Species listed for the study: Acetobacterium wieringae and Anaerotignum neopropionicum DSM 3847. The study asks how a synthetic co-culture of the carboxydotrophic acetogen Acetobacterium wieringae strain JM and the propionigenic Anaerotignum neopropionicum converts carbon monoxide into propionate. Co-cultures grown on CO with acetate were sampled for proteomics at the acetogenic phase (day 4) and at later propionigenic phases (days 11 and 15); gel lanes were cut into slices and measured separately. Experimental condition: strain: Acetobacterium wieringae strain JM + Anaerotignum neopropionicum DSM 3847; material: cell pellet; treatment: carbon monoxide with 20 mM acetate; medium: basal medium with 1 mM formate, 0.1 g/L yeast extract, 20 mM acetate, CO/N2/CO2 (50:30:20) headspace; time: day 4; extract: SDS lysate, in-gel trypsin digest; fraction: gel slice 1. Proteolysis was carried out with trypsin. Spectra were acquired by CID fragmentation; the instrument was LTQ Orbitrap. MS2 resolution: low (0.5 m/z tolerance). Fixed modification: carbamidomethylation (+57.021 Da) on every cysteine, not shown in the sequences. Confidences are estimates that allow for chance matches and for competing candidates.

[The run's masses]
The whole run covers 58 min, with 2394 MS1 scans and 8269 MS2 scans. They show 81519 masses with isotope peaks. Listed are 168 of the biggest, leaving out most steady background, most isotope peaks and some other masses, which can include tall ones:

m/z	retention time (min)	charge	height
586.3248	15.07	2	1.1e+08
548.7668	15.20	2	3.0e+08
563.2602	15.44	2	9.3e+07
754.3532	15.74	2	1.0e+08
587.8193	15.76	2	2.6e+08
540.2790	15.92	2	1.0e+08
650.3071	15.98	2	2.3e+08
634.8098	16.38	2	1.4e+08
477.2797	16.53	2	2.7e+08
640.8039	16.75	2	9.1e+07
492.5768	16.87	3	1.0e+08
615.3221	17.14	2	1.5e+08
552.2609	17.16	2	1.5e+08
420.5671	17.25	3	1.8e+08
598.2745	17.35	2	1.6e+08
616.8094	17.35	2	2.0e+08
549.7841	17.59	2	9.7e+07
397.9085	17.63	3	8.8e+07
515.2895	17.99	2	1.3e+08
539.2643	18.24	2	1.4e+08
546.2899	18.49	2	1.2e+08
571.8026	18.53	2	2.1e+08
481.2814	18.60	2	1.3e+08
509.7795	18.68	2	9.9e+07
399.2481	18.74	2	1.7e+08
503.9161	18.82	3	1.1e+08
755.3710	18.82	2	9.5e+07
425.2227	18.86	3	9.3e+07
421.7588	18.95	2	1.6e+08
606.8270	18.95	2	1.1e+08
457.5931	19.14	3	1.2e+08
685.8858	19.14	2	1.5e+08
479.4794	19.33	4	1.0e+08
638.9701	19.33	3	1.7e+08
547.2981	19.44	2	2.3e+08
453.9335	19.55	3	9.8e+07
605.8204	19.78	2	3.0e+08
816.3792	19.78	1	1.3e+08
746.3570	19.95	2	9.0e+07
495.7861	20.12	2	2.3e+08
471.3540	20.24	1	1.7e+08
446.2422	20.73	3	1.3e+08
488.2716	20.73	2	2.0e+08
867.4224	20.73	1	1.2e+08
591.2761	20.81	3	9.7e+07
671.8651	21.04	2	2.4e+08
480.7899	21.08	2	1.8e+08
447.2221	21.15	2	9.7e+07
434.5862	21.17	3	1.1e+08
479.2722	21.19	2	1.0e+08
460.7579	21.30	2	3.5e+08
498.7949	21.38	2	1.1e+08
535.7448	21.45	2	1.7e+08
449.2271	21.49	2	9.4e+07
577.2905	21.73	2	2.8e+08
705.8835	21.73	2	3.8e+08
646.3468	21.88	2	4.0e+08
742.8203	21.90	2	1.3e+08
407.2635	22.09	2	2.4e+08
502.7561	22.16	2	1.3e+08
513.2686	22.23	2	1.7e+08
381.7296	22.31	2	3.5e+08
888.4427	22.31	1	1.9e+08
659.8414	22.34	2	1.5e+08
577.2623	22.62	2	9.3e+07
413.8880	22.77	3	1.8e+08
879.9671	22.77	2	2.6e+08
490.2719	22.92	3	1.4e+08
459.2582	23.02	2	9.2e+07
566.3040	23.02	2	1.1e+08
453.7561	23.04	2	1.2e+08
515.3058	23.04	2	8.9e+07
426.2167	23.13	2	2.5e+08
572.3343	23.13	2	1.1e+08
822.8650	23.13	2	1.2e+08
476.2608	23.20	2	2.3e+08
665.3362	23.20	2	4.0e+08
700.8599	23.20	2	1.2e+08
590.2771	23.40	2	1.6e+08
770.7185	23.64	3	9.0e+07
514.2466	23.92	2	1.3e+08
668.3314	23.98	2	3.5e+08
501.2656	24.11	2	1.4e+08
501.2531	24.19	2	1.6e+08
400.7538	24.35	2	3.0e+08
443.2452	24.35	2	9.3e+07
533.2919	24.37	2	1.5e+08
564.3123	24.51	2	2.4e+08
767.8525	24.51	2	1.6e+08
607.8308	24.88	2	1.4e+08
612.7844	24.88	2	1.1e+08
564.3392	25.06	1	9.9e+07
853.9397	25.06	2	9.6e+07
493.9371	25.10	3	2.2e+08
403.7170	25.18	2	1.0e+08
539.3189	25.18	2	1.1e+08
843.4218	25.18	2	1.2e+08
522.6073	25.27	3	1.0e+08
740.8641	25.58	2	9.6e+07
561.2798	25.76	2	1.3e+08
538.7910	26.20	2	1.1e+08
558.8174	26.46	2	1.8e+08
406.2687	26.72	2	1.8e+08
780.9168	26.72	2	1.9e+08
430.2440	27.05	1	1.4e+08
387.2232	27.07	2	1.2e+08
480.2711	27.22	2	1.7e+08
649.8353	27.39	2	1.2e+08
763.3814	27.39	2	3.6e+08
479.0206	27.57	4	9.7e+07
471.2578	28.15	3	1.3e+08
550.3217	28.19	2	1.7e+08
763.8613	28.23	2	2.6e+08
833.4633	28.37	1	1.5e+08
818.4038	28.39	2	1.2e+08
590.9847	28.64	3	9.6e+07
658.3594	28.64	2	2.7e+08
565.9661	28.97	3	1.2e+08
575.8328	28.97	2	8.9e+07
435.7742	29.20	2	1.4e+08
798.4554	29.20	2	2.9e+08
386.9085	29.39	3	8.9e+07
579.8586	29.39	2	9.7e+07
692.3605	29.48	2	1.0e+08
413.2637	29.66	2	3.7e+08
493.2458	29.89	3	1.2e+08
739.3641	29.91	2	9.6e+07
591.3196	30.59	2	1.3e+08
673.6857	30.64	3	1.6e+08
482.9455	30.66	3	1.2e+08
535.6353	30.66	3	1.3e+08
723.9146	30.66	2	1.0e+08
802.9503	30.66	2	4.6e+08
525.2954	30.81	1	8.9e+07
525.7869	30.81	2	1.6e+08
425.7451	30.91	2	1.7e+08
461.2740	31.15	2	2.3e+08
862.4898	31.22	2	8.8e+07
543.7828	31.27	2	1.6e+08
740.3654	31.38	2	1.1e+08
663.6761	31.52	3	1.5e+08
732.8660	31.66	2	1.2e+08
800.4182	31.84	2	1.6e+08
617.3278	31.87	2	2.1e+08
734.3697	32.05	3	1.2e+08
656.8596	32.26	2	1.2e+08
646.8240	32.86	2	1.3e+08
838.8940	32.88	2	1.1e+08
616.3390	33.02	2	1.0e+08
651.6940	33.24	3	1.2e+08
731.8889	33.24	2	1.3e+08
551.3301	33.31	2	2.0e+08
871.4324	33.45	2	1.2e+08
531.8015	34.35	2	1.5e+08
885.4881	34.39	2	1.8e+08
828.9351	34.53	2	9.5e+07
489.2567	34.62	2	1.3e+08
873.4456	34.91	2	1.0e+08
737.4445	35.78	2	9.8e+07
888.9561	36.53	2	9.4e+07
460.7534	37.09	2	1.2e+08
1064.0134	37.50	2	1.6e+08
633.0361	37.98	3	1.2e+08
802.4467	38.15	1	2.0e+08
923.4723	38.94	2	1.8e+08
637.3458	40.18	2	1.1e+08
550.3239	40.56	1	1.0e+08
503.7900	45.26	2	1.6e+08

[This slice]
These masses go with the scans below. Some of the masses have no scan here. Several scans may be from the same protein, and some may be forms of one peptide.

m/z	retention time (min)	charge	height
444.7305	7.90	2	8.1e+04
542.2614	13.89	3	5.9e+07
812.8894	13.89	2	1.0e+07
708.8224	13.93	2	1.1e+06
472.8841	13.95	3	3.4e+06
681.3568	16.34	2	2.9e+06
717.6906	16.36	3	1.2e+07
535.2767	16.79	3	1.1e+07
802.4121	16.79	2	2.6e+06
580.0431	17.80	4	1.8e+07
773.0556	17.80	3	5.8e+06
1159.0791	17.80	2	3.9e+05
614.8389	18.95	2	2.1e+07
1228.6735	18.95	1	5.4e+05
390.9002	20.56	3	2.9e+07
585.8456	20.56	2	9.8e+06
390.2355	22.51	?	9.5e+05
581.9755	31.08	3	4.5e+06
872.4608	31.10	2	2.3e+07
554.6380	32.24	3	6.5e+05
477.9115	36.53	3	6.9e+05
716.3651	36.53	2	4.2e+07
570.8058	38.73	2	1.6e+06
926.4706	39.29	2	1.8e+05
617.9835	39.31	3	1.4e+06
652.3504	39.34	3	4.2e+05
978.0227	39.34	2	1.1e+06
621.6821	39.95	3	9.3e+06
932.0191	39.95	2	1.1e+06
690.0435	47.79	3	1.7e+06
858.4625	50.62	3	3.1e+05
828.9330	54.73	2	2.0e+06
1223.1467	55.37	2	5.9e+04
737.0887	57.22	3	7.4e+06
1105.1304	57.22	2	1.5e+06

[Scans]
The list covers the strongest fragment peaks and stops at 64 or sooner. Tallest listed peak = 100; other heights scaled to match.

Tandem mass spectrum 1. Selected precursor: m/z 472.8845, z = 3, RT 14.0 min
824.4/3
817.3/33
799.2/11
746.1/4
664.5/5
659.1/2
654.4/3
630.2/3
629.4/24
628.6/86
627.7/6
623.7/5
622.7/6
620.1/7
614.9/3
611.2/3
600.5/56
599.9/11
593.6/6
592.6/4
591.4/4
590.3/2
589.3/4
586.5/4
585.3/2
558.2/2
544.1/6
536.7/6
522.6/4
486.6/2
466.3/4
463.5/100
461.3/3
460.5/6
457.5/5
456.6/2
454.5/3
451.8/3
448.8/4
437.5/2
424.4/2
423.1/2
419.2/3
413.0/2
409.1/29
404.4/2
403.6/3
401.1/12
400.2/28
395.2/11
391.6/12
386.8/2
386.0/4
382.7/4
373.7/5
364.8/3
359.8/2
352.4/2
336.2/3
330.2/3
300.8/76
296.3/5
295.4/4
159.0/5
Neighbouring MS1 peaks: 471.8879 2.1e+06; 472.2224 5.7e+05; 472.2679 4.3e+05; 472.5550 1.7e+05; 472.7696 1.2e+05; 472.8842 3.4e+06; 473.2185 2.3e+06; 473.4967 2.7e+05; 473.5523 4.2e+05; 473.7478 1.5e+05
Fragment assignments: y5++ (300.8) | b7-H2O++ (400.2) | b7++ (409.1) | b4+ (544.1) | y5+ (600.5) | b5+ (659.1) | b6+ (746.1) | b7-H2O+ (799.2) | b7+ (817.3)
Rank 1: DYHQDSAPELNK
Posterior probability: 0.99

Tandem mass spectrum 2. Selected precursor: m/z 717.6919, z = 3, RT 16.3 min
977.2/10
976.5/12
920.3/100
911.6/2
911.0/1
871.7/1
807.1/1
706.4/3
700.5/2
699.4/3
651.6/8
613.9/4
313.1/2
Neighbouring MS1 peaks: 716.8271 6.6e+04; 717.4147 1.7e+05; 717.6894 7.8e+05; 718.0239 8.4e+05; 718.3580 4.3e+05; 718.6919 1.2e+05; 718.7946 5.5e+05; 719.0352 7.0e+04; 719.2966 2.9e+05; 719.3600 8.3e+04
Fragment assignments: b3+ (313.1) | y15+++ (613.9) | y16+++ (651.6) | a7+ (699.4) | y15++ (920.3) | y16++ (976.5)
Rank 1: AQIPETSSEYDKEKLQER
Posterior probability: 0.60
Could also be: anything else 0.40

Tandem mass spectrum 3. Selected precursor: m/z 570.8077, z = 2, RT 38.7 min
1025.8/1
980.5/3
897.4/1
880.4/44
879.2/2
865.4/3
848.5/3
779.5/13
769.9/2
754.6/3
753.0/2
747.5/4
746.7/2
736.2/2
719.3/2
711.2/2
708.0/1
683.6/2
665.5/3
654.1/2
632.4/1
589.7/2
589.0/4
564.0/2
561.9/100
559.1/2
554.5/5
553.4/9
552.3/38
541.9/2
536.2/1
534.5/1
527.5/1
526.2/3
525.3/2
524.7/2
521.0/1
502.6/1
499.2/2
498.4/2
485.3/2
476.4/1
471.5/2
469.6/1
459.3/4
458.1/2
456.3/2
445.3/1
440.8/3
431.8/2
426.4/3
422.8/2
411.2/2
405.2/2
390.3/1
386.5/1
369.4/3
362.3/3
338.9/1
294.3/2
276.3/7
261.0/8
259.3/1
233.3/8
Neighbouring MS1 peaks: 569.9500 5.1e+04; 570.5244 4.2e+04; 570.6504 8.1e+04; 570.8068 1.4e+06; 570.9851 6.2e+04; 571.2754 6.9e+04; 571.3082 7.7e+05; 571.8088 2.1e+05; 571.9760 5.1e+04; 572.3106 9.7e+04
Fragment assignments: a2+ (233.3) | b2+ (261.0) | y2+ (276.3) | b3+ (362.3) | y3+ (405.2) | y7++ (440.8) | b4-NH3+ (459.3) | y4+ (552.3) | y4+ isotope (553.4) | prec-H2O++ (561.9) | y5+ (665.5) | b6-NH3+ (719.3) | y6+ (779.5) | b7-NH3+ (848.5) | b7+ (865.4) | y7+ (880.4)
Rank 1: FLTNIFETR
Posterior probability: 0.99

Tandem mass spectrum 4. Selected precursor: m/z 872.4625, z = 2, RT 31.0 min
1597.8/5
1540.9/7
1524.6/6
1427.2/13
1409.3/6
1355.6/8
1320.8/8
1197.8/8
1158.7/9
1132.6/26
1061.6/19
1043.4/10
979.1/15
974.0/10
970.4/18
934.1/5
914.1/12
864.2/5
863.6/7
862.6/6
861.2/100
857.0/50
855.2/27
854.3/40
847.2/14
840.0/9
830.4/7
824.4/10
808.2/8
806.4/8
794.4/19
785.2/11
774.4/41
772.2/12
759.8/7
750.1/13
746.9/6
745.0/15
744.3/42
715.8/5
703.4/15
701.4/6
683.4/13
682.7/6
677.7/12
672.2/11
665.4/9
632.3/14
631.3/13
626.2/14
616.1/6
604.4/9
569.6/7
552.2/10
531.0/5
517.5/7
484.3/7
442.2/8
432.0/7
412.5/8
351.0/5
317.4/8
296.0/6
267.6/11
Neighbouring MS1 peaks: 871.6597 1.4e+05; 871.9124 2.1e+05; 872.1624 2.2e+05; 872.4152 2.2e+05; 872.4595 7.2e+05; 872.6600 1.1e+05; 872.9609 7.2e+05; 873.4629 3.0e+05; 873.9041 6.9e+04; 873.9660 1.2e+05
Fragment assignments: y5+ (517.5) | y6+ (632.3) | b7-H2O+ (665.4) | b7+ (683.4) | y7+ (703.4) | y15++ (715.8) | y8+ (774.4) | y17++ (808.2) | y9+ (861.2) | prec-H2O++ (863.6) | b10+ (970.4) | y11+ (1061.6) | y12+ (1132.6) | b16+ (1540.9) | b17+ (1597.8)
Rank 1: EAIAQVASISAADAEIGK
Posterior probability: 0.99

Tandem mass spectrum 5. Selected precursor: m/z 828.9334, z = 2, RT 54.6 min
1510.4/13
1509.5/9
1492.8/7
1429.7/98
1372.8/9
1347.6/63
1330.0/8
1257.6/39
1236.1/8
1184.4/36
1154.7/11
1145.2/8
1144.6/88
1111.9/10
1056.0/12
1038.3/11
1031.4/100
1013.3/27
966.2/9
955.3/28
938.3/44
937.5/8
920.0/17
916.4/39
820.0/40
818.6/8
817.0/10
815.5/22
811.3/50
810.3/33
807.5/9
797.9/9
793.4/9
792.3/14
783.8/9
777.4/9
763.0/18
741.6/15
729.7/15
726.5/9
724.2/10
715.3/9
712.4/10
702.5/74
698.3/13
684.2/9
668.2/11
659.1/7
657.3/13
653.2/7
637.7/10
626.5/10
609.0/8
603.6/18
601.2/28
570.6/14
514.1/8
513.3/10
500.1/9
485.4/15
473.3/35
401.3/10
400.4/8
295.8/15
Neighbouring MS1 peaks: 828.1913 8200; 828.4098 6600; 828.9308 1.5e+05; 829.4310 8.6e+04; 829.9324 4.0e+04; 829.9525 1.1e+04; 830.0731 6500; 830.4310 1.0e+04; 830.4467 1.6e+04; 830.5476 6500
Fragment assignments: y3+ (473.3) | a5+ (485.4) | b5+ (513.3) | y4+ (601.2) | b6+ (626.5) | y5+ (702.5) | y12++ (715.3) | b7-NH3+ (724.2) | y6+ (815.5) | prec-H2O++ (820.0) | y7+ (916.4) | b9-H2O+ (937.5) | b9+ (955.3) | y8+ (1031.4) | y9+ (1144.6) | b11+ (1184.4) | y10+ (1257.6) | b12+ (1347.6) | y11+ (1372.8) | y12+ (1429.7) | b13-H2O+ (1492.8)
Rank 1: NIGDILDTLTQYYK
Posterior probability: 0.99

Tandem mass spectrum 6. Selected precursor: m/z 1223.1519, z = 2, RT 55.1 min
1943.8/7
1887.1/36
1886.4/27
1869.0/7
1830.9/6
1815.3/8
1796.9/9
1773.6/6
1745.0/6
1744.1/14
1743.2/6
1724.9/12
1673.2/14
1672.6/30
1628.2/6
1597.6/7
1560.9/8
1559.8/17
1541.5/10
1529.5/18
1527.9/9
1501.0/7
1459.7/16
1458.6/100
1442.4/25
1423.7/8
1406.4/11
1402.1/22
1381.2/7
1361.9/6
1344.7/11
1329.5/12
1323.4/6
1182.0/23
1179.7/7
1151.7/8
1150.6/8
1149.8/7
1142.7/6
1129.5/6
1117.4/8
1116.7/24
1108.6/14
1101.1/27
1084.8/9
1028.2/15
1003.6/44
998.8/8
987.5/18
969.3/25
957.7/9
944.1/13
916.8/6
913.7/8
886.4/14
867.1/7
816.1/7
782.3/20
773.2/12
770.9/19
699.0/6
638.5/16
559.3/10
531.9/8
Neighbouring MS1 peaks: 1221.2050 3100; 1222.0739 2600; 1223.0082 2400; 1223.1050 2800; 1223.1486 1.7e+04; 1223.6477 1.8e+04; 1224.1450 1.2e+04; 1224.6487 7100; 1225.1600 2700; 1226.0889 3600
Fragment assignments: y5+ (559.3) | b8+ (773.2) | b9+ (886.4) | y8+ (916.8) | b10-H2O+ (969.3) | b10+ (987.5) | y9+ (1003.6) | y10+ (1116.7) | b14+ (1329.5) | y12+ (1344.7) | y14+ (1458.6) | y14+ isotope (1459.7) | y15+ (1559.8) | y15+ isotope (1560.9) | y17+ (1744.1) | y17+ isotope (1745.0) | b18+ (1773.6) | y18-H2O+ (1796.9) | b19-H2O+ (1869.0) | b19+ (1887.1) | b20+ (1943.8)
Rank 1: AM[+15.9949]LADIAALTGGEVISDELGLELK
Posterior probability: 0.99

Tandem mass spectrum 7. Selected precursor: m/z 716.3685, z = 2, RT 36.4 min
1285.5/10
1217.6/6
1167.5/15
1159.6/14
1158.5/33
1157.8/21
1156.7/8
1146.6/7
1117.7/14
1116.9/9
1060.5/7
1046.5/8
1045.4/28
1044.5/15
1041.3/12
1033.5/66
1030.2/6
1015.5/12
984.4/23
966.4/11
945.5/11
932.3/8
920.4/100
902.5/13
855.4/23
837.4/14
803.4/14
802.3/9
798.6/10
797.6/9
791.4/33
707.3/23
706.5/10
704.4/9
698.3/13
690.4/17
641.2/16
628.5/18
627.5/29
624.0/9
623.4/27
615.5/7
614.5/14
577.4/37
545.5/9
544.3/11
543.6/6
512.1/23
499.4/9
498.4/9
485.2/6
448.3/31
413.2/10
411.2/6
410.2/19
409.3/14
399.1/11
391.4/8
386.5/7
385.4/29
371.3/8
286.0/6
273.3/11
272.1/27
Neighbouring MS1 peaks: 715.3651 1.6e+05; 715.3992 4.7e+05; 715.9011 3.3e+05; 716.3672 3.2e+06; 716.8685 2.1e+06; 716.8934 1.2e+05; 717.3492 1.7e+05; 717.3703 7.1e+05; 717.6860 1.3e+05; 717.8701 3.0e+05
Fragment assignments: b3+ (286.0) | a4+ (371.3) | b4+ (399.1) | y4+ (448.3) | b5+ (512.1) | y5+ (577.4) | b6-H2O+ (623.4) | b6+ (641.2) | y6+ (690.4) | prec-H2O++ (707.3) | y7+ (791.4) | b8-H2O+ (837.4) | b8+ (855.4) | y8-H2O+ (902.5) | y8+ (920.4) | b9-H2O+ (966.4) | b9+ (984.4) | y9-H2O+ (1015.5) | y9+ (1033.5) | b10+ (1041.3) | y10+ (1146.6) | b11+ (1156.7) | y11+ (1217.6) | b12+ (1285.5)
Rank 1: VDALIETLEGDEK
Posterior probability: 0.99

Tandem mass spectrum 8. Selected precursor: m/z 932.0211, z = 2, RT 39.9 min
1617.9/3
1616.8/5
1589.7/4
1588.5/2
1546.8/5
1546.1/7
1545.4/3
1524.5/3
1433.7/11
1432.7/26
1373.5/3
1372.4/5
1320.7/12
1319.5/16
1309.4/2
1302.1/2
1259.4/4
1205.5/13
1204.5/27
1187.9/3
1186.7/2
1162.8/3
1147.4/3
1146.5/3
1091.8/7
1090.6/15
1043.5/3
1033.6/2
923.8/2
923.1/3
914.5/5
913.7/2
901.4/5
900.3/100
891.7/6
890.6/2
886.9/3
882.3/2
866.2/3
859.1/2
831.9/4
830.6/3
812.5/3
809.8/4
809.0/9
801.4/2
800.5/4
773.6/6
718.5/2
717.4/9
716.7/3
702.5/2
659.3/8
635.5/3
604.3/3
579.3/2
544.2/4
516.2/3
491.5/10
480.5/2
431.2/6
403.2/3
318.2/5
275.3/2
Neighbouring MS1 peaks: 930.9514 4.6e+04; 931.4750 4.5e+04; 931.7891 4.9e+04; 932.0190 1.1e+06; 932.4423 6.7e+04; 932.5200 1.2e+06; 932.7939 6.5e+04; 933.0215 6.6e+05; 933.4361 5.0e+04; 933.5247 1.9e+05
Fragment assignments: y2+ (275.3) | b3+ (318.2) | a4+ (403.2) | b4+ (431.2) | y4+ (491.5) | a5+ (516.2) | b5+ (544.2) | y5+ (604.3) | b6+ (659.3) | y6+ (717.4) | y6+ isotope (718.5) | y14++ (809.0) | y7-H2O+ (812.5) | y7+ (830.6) | prec-H2O++ (923.1) | b9+ (1033.6) | y9+ (1090.6) | y9+ isotope (1091.8) | b10+ (1146.5) | b10+ isotope (1147.4) | y10-H2O+ (1186.7) | y10+ (1204.5) | y10+ isotope (1205.5) | y11+ (1319.5) | y11+ isotope (1320.7) | y12+ (1432.7) | y12+ isotope (1433.7) | y14+ (1616.8) | y14+ isotope (1617.9)
Rank 1: M[+15.9949]VAILDNPYILITDKK
Posterior probability: 0.99

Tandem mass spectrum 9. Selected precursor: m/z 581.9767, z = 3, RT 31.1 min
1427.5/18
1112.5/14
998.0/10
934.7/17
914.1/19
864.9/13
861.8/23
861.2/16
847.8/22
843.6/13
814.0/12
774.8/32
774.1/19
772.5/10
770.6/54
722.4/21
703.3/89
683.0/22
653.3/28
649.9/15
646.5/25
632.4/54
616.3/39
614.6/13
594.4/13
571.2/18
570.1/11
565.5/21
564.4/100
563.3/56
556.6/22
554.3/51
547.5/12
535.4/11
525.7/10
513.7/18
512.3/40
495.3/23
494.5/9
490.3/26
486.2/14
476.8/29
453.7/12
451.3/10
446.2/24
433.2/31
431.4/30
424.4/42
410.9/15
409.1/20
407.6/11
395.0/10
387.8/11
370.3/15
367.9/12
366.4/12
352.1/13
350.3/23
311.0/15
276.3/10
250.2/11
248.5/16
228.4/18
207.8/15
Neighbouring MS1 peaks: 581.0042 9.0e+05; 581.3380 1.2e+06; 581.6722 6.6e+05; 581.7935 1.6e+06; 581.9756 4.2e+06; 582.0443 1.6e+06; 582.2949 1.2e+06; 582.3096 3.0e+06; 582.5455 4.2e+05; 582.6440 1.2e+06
Same neutral mass as scan 4, in a different charge state and at about the same time. The peaks in common include scan 4's y6+, y7+ and y8+.
Fragment assignments: y8++ (387.8) | y9++ (431.4) | b9-H2O++ (433.2) | y4+ (446.2) | b10++ (486.2) | b5-H2O+ (495.3) | b11-H2O++ (512.3) | b6-H2O+ (594.4) | b13++ (614.6) | y13++ (616.3) | y6+ (632.4) | b14++ (649.9) | y7+ (703.3) | b8+ or b16++ (770.6) | y16++ (772.5) | y8+ (774.8) | b12+ (1112.5)
Rank 1: EAIAQVASISAADAEIGK
Posterior probability: 0.99

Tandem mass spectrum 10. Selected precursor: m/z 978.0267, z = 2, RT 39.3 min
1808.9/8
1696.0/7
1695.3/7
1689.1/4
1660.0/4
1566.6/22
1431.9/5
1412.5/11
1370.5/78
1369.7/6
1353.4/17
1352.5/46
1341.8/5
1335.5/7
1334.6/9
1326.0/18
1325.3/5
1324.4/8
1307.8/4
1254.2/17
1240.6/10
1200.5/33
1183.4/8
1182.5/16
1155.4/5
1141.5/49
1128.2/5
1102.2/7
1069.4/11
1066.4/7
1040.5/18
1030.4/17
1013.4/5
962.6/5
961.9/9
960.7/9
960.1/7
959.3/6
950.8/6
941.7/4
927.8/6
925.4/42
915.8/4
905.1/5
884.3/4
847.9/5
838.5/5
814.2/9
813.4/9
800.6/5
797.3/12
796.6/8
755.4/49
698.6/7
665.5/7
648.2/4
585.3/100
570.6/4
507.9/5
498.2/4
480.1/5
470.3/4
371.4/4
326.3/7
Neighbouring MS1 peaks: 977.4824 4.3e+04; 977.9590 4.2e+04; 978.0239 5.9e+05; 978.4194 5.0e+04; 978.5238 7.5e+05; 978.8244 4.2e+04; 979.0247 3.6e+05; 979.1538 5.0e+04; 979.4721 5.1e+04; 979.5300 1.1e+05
Fragment assignments: y4-H2O+ (470.3) | y5+ (585.3) | y7+ (755.4) | b8-H2O+ (796.6) | b8-NH3+ (797.3) | b8+ (814.2) | y17-H2O++ (847.9) | y9+ (925.4) | b10-NH3+ (1013.4) | b10+ (1030.4) | y10+ (1040.5) | b11-H2O+ (1069.4) | y11+ (1141.5) | b12-H2O+ (1182.5) | b12+ (1200.5) | b13-NH3+ (1240.6) | y13-H2O+ (1307.8) | y13+ (1326.0) | b14-H2O+ (1352.5) | b14-H2O+ isotope (1353.4) | b14+ (1370.5) | y14+ (1412.5) | b16+ (1566.6) | b18+ (1808.9)
Rank 1: LEGENSALTDGIGLPVEIK
Posterior probability: 0.99

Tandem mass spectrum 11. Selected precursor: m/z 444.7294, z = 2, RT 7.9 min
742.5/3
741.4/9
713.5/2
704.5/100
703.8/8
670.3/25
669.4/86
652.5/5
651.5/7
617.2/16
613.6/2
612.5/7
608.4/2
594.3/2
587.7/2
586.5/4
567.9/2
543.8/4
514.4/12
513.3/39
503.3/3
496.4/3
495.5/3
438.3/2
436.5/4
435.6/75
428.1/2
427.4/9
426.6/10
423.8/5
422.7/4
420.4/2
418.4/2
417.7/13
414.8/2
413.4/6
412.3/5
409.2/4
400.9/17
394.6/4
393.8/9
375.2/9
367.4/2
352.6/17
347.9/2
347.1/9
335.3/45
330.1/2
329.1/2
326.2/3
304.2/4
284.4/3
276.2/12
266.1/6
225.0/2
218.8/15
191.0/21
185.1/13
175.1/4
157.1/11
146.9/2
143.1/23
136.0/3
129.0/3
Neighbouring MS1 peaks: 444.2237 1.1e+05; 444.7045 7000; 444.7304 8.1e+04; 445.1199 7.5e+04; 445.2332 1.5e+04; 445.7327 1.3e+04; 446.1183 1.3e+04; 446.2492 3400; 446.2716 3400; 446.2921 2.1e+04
Fragment assignments: a2+ or y1-H2O+ (157.1) | y1+ (175.1) | b2+ (185.1) | y2+ (304.2) | y6++ (352.6) | y3+ (375.2) | prec-H2O++ (435.6) | b5-H2O+ (496.4) | y4+ (503.3) | y5+ (617.2) | y6+ (704.5)
Rank 1: AISNQAER
Posterior probability: 0.99

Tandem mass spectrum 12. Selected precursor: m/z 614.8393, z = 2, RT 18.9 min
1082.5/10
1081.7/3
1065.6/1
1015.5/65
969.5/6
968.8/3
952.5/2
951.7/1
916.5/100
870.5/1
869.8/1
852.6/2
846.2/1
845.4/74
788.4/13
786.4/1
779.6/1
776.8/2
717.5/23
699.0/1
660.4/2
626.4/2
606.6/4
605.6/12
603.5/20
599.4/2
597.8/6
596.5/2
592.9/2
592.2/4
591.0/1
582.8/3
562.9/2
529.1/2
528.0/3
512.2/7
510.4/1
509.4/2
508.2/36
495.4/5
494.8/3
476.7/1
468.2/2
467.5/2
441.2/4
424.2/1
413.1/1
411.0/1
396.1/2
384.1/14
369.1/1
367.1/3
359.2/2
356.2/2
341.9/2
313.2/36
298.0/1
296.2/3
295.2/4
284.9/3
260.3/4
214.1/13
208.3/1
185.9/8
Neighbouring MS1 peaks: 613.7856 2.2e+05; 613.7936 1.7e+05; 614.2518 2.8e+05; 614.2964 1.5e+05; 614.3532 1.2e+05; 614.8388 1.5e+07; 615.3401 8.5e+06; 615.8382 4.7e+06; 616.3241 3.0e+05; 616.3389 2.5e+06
Fragment assignments: a2+ (185.9) | b2+ (214.1) | y2+ (260.3) | b3-H2O+ (295.2) | b3+ (313.2) | b4-NH3+ (367.1) | b4+ (384.1) | b5+ (441.2) | b6-NH3+ (495.4) | y10++ (508.2) | b6+ (512.2) | y5+ (603.5) | prec-H2O++ (605.6) | y6+ (717.5) | y7+ (788.4) | y8+ (845.4) | y9+ (916.5) | b10+ (969.5) | y10+ (1015.5) | b11+ (1082.5)
Rank 1: NVVAGANPM[+15.9949]VLK
Posterior probability: 0.99

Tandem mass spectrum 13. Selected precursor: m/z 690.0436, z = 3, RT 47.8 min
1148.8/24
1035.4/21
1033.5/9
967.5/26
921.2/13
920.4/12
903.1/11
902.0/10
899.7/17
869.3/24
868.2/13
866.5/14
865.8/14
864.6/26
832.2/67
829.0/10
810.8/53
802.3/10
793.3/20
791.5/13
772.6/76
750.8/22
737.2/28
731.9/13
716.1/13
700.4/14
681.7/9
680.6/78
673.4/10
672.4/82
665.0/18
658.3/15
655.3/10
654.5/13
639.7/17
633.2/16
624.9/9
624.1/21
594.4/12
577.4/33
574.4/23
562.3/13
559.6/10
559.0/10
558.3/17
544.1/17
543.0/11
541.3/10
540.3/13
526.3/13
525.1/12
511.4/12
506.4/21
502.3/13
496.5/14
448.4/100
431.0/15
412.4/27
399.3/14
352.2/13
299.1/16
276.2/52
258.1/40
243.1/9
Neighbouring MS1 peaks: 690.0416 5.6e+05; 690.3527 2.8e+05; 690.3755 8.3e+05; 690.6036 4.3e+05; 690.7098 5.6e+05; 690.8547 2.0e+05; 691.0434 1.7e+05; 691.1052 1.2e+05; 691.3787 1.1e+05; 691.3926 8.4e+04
Compared with scan 7, the neutral mass is about 636.39 Da heavier. Recurring here: scan 7's y4+, y5+, y7+ and y9+. Shifted by that mass: that scan's b5+ to 1148.8 (b11+ here).
Fragment assignments: y2+ (276.2) | b4+ (412.4) | y4+ (448.4) | y5+ (577.4) | b12++ (639.7) | y6-H2O+ (672.4) | y7+ (791.5) | b15++ (810.8) | y15++ (829.0) | y17++ (921.2) | y9+ (1033.5) | b11+ (1148.8)
Rank 1: INAIPKVDALIETLEGDEK
Posterior probability: 0.99

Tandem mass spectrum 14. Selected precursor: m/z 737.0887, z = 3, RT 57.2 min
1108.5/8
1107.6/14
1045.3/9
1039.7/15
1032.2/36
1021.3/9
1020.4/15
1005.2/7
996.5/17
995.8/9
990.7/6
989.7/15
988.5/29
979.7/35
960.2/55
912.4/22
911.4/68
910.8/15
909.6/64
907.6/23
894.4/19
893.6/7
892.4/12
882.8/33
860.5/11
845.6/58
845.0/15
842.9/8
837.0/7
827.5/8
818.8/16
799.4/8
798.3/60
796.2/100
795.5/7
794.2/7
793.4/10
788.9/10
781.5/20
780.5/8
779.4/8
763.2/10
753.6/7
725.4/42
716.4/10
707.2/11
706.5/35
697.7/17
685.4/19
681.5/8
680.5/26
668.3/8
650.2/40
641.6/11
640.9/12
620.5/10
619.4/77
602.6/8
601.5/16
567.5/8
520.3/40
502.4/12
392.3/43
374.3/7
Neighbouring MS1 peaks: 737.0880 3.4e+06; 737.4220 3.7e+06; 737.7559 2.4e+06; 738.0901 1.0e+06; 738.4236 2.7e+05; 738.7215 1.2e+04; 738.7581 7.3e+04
Fragment assignments: y4-H2O+ (374.3) | y4+ (392.3) | y5+ (520.3) | y11++ (601.5) | y6+ (619.4) | y6+ isotope (620.5) | y12++ (650.2) | b6-NH3+ (668.3) | b6+ (685.4) | y13++ (706.5) | y14++ (763.2) | b7-NH3+ (781.5) | b14++ (796.2) | b7+ (798.3) | b7+ isotope (799.4) | y15++ (827.5) | b15++ (845.6) | y8+ (860.5) | b16++ (909.6) | b8+ (911.4) | b8+ isotope (912.4) | b17++ (960.2) | b18-H2O++ (979.7) | b18++ (988.5) | y18++ (1005.2) | b19++ (1032.2) | b10+ (1107.6) | b10+ isotope (1108.5)
Rank 1: ISNIQEILPVLEQIVQTGSK
Posterior probability: 0.99

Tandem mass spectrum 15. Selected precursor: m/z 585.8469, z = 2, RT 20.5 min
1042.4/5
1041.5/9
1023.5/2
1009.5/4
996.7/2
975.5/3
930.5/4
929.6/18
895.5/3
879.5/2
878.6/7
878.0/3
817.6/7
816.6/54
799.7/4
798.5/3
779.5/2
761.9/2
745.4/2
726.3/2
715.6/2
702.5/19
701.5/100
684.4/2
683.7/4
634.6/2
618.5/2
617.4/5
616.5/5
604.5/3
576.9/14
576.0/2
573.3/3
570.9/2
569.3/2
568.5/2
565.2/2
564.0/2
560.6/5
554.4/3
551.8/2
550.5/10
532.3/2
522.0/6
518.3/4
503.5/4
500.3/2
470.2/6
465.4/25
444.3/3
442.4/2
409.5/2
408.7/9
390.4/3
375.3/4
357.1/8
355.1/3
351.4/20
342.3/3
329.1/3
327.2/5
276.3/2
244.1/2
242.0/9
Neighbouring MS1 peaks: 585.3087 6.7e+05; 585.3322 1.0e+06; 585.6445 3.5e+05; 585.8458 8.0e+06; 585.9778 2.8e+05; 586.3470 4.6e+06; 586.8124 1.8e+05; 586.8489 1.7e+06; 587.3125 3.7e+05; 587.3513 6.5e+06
Fragment assignments: b3+ (242.0) | y2+ (276.3) | y6++ (351.4) | b4+ (355.1) | y3-H2O+ (357.1) | y3+ (375.3) | y7++ (408.7) | a5+ (442.4) | y8++ (465.4) | b5+ (470.2) | y4+ (503.5) | y10++ (550.5) | prec-H2O++ (576.9) | y5+ (604.5) | y6-NH3+ (684.4) | y6+ (701.5) | y6+ isotope (702.5) | b8-NH3+ (779.5) | y7-H2O+ (798.5) | y7+ (816.6) | y7+ isotope (817.6) | b9-NH3+ (878.6) | b9-NH3+ isotope (879.5) | b9+ (895.5) | y8+ (929.6) | y8+ isotope (930.5) | b10+ (996.7)
Rank 1: AGIIDPTKVTR
Posterior probability: 0.99

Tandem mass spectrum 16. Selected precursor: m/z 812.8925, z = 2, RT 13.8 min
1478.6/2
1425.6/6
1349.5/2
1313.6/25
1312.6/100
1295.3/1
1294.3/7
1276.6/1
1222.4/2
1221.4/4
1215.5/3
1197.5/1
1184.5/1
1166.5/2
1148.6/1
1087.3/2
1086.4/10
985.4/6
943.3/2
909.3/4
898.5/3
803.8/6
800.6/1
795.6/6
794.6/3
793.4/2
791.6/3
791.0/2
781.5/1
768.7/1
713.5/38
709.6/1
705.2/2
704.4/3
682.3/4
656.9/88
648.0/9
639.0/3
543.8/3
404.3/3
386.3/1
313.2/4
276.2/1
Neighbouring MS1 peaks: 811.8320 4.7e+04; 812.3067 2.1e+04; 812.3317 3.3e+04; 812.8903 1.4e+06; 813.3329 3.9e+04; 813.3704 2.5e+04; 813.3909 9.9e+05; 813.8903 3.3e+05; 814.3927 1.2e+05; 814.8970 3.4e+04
Fragment assignments: b3+ (313.2) | y3+ (404.3) | y9++ (543.8) | y11-H2O++ (648.0) | y11++ (656.9) | y5+ (682.3) | y12-H2O++ (704.4) | y12++ (713.5) | prec-H2O++ (803.8) | y7+ (898.5) | y8+ (985.4) | y9+ (1086.4) | y9+ isotope (1087.3) | y10-H2O+ (1197.5) | y10+ (1215.5) | b11+ (1221.4) | b11+ isotope (1222.4) | y11+ (1312.6) | y11+ isotope (1313.6) | y12+ (1425.6) | b13+ (1478.6)
Rank 1: AQIPETSSEYDKEK
Posterior probability: 0.99

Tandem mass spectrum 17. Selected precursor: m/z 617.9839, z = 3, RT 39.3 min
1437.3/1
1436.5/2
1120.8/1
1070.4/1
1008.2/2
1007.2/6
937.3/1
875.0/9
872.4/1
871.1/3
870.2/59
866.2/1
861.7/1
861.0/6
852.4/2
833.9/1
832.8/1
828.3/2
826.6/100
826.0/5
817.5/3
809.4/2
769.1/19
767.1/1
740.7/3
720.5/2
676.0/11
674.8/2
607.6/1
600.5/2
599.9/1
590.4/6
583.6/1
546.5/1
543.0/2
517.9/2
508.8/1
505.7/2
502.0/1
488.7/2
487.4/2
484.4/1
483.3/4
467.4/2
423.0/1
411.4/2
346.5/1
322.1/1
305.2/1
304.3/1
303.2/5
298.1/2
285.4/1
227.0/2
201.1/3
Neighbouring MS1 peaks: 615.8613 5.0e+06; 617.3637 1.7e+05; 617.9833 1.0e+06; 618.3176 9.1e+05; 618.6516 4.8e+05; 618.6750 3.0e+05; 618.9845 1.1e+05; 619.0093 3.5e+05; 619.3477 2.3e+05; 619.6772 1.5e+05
Fragment assignments: b2+ (201.1) | y2+ (303.2) | y5-H2O+ (600.5) | y11++ (676.0) | y12++ (740.7) | y13++ (769.1) | y14-H2O++ (817.5) | y14++ (826.6) | y15-H2O++ (861.0) | y15++ (870.2)
Rank 1: ISDGEIYIEDVLSDKR
Posterior probability: 0.99

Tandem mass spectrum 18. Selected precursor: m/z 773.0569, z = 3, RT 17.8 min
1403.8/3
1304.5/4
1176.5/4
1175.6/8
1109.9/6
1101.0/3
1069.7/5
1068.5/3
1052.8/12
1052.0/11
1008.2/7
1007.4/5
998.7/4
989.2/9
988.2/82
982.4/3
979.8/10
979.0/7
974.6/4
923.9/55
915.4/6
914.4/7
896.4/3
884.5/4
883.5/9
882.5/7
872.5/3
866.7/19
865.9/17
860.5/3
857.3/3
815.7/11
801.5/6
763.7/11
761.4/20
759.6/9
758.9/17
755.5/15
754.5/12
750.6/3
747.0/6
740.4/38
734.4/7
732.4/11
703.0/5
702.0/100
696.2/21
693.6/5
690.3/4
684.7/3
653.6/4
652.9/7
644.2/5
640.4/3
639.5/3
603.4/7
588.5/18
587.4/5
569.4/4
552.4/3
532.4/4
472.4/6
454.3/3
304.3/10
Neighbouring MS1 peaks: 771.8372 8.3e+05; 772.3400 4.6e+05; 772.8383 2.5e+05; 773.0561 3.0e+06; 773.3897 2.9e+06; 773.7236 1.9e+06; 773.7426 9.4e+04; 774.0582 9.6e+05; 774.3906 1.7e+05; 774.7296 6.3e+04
Fragment assignments: y2+ (304.3) | b4-H2O+ (454.3) | b4+ (472.4) | y4+ (532.4) | b5-H2O+ (569.4) | b5+ (587.4) | y11++ (588.5) | y5+ (603.4) | y12++ (652.9) | y19+++ (702.0) | y6+ (732.4) | y20+++ (740.4) | y14++ (758.9) | b7+ (801.5) | y15++ (815.7) | y7+ (860.5) | y16++ (865.9) | b8-H2O+ (896.4) | y17++ (923.9) | y8+ (974.6) | y18++ (988.2) | y19++ (1052.0) | y20++ (1109.9) | y11+ (1175.6) | y11+ isotope (1176.5) | y13+ (1403.8)
Rank 1: VDKEDTIIVEGSGNKEAVEER
Posterior probability: 0.99

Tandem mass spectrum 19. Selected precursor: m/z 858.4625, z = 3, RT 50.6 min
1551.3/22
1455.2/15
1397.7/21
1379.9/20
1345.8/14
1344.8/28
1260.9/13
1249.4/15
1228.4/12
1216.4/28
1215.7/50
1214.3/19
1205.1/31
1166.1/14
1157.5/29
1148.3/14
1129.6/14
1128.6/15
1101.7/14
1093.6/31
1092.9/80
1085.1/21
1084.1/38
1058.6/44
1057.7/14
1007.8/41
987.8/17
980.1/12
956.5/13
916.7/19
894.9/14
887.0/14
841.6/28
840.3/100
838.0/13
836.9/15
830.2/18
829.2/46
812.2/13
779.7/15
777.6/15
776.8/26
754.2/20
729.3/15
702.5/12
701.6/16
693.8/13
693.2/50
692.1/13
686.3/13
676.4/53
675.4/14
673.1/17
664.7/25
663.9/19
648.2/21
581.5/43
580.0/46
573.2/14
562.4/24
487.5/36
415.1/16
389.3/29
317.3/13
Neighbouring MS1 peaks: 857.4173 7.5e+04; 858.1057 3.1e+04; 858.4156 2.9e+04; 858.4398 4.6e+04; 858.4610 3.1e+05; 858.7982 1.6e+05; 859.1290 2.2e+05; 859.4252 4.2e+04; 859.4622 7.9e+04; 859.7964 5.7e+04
Fragment assignments: y3+ (389.3) | y12++ (673.1) | y13++ (701.6) | b17++ (829.2) | y16++ (836.9) | b18++ (887.0) | y8+ (916.7) | b20++ (1007.8) | y21++ (1057.7) | b22-H2O++ (1084.1) | b22++ (1092.9) | b23++ (1157.5) | b24-H2O++ (1205.1) | b24++ or y24-H2O++ (1214.3) | y11+ (1215.7) | y12+ (1344.8) | y12+ isotope (1345.8)
Rank 1: KAM[+15.9949]LADIAALTGGEVISDELGLELK
Posterior probability: 0.99

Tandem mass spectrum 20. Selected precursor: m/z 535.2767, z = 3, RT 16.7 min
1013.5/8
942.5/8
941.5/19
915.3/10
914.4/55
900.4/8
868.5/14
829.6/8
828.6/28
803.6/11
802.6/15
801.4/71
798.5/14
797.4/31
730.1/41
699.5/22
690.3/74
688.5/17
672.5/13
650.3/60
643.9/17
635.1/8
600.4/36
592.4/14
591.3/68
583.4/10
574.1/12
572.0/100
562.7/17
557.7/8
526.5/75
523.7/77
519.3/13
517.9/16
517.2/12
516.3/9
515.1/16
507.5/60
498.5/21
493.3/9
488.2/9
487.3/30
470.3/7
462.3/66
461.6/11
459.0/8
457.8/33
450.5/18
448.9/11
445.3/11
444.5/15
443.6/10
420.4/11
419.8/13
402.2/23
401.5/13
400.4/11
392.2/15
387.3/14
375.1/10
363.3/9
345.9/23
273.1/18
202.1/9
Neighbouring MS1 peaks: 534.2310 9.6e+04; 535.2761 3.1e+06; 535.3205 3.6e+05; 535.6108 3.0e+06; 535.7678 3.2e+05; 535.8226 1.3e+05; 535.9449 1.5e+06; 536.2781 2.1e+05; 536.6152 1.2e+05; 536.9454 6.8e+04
Relative to scan 18, this peptide measures about 713.34 Da lighter. Shared peaks include scan 18's b7+. Moved by the same mass, divided by the ion's charge: scan 18's y11+ to 462.3 (y5+ here), y13+ to 690.3 (y7+ here), y14++ to 402.2 (y8++ here).
Fragment assignments: y7++ (345.9) | b7-H2O++ (392.2) | b7++ (401.5) | y8++ (402.2) | b8-H2O++ (448.9) | b8++ (457.8) | y5+ (462.3) | b9++ (507.5) | y11-H2O++ (557.7) | b10++ (572.0) | y6+ (591.3) | y6+ isotope (592.4) | b11++ (600.4) | b12-H2O++ (635.1) | b12++ (643.9) | b13++ (672.5) | y7+ (690.3) | b7+ (801.4) | b8+ (914.4) | b8+ isotope (915.3) | b9+ (1013.5)
Rank 1: VDKEDTIIVEGSGNK
Posterior probability: 0.99

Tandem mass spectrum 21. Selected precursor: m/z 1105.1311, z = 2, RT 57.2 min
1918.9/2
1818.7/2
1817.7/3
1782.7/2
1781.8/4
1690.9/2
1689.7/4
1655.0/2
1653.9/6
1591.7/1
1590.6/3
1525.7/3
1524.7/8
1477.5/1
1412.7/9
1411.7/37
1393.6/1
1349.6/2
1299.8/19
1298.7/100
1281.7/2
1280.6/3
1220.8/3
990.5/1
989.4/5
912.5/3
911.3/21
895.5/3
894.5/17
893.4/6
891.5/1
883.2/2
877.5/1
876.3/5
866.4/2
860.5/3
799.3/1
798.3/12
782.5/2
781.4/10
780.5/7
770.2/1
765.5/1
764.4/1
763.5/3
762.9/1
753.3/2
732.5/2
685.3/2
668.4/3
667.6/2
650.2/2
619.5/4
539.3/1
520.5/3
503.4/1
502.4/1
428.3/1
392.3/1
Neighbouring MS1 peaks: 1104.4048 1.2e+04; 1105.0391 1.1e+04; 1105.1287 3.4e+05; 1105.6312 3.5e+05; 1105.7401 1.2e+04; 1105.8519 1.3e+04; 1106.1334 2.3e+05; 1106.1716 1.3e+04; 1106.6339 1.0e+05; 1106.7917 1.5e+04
Same neutral mass as scan 14, at another charge and at about the same time. The peaks in common include scan 14's b6+, b7+, b8+, y6+ and y8+.
Fragment assignments: y6+ (619.5) | b6-NH3+ (668.4) | b6+ (685.3) | b7-H2O+ (780.5) | b7-NH3+ (781.4) | b7-NH3+ isotope (782.5) | b7+ (798.3) | b7+ isotope (799.3) | y8+ (860.5) | b8-H2O+ (893.4) | b8-NH3+ (894.5) | b8-NH3+ isotope (895.5) | b8+ (911.3) | b8+ isotope (912.5) | y9+ (989.4) | b11+ (1220.8) | y12-H2O+ (1280.6) | y12+ (1298.7) | y12+ isotope (1299.8) | y13+ (1411.7) | y13+ isotope (1412.7) | y14+ (1524.7) | y14+ isotope (1525.7) | b14+ (1590.6) | b14+ isotope (1591.7) | y15+ (1653.9) | y15+ isotope (1655.0) | b15+ (1689.7) | y16+ (1781.8) | y16+ isotope (1782.7) | b16+ (1817.7) | b16+ isotope (1818.7)
Rank 1: ISNIQEILPVLEQIVQTGSK
Posterior probability: 0.99

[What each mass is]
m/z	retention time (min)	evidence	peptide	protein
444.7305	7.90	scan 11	AISNQAER	AAA family ATPase (A0A5D0WNM0)
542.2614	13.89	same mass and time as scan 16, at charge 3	AQIPETSSEYDKEK	groL
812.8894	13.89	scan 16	AQIPETSSEYDKEK	groL
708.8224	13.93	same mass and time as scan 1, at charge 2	DYHQDSAPELNK	AAA family ATPase (A0A5D0WNM0)
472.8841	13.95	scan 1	DYHQDSAPELNK	AAA family ATPase (A0A5D0WNM0)
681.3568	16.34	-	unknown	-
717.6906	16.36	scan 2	AQIPETSSEYDKEKLQER (uncertain)	groL, if the peptide is right
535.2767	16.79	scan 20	VDKEDTIIVEGSGNK	groL
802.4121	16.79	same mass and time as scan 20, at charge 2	VDKEDTIIVEGSGNK	groL
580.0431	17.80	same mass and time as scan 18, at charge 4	VDKEDTIIVEGSGNKEAVEER	groL
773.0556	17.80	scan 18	VDKEDTIIVEGSGNKEAVEER	groL
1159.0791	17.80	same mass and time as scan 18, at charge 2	VDKEDTIIVEGSGNKEAVEER	groL
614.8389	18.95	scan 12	NVVAGANPM[+15.9949]VLK	groL
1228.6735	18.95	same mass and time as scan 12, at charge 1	NVVAGANPM[+15.9949]VLK	groL
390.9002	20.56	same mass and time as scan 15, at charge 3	AGIIDPTKVTR	groL
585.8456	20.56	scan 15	AGIIDPTKVTR	groL
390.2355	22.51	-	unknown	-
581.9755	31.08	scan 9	EAIAQVASISAADAEIGK	groL
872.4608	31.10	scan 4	EAIAQVASISAADAEIGK	groL
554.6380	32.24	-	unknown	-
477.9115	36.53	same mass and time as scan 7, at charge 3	VDALIETLEGDEK	groL
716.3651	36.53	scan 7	VDALIETLEGDEK	groL
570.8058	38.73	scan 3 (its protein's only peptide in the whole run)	FLTNIFETR	Glycosyltransferase family 4 protein (A0A5D0WH45) (rests on one peptide)
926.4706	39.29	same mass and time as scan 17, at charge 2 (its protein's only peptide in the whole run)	ISDGEIYIEDVLSDKR	Glutamine transport ATP-binding protein GlnQ (A0A1F2PJU3) (rests on one peptide)
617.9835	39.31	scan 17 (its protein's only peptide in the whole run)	ISDGEIYIEDVLSDKR	Glutamine transport ATP-binding protein GlnQ (A0A1F2PJU3) (rests on one peptide)
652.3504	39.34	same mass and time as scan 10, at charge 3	LEGENSALTDGIGLPVEIK	AAA family ATPase (A0A5D0WNM0)
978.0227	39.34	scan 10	LEGENSALTDGIGLPVEIK	AAA family ATPase (A0A5D0WNM0)
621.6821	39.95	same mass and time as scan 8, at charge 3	M[+15.9949]VAILDNPYILITDKK	groL
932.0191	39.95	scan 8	M[+15.9949]VAILDNPYILITDKK	groL
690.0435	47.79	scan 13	INAIPKVDALIETLEGDEK	groL
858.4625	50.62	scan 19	KAM[+15.9949]LADIAALTGGEVISDELGLELK	groL
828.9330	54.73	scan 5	NIGDILDTLTQYYK	AAA family ATPase (A0A5D0WNM0)
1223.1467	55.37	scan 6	AM[+15.9949]LADIAALTGGEVISDELGLELK	groL
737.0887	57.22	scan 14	ISNIQEILPVLEQIVQTGSK	groL
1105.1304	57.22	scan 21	ISNIQEILPVLEQIVQTGSK	groL

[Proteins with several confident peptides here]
- Scans 1, 5, 10 and 11: 4 peptides of AAA family ATPase (FXB42_07690, A0A5D0WNM0). These scans cover residues 300-307, 586-604 and 637-662 of its 769 residues.
- Scans 4, 6, 7, 8, 9, 12, 13, 14, 15, 16, 18, 19, 20 and 21: 12 peptides of Chaperonin GroEL (groL, A0A1F2PEH1). These scans cover residues 105-116, 141-158, 209-244, 284-308, 323-343, 349-362, 418-436 and 490-500 of its 543 residues. Scan 2 may belong here too.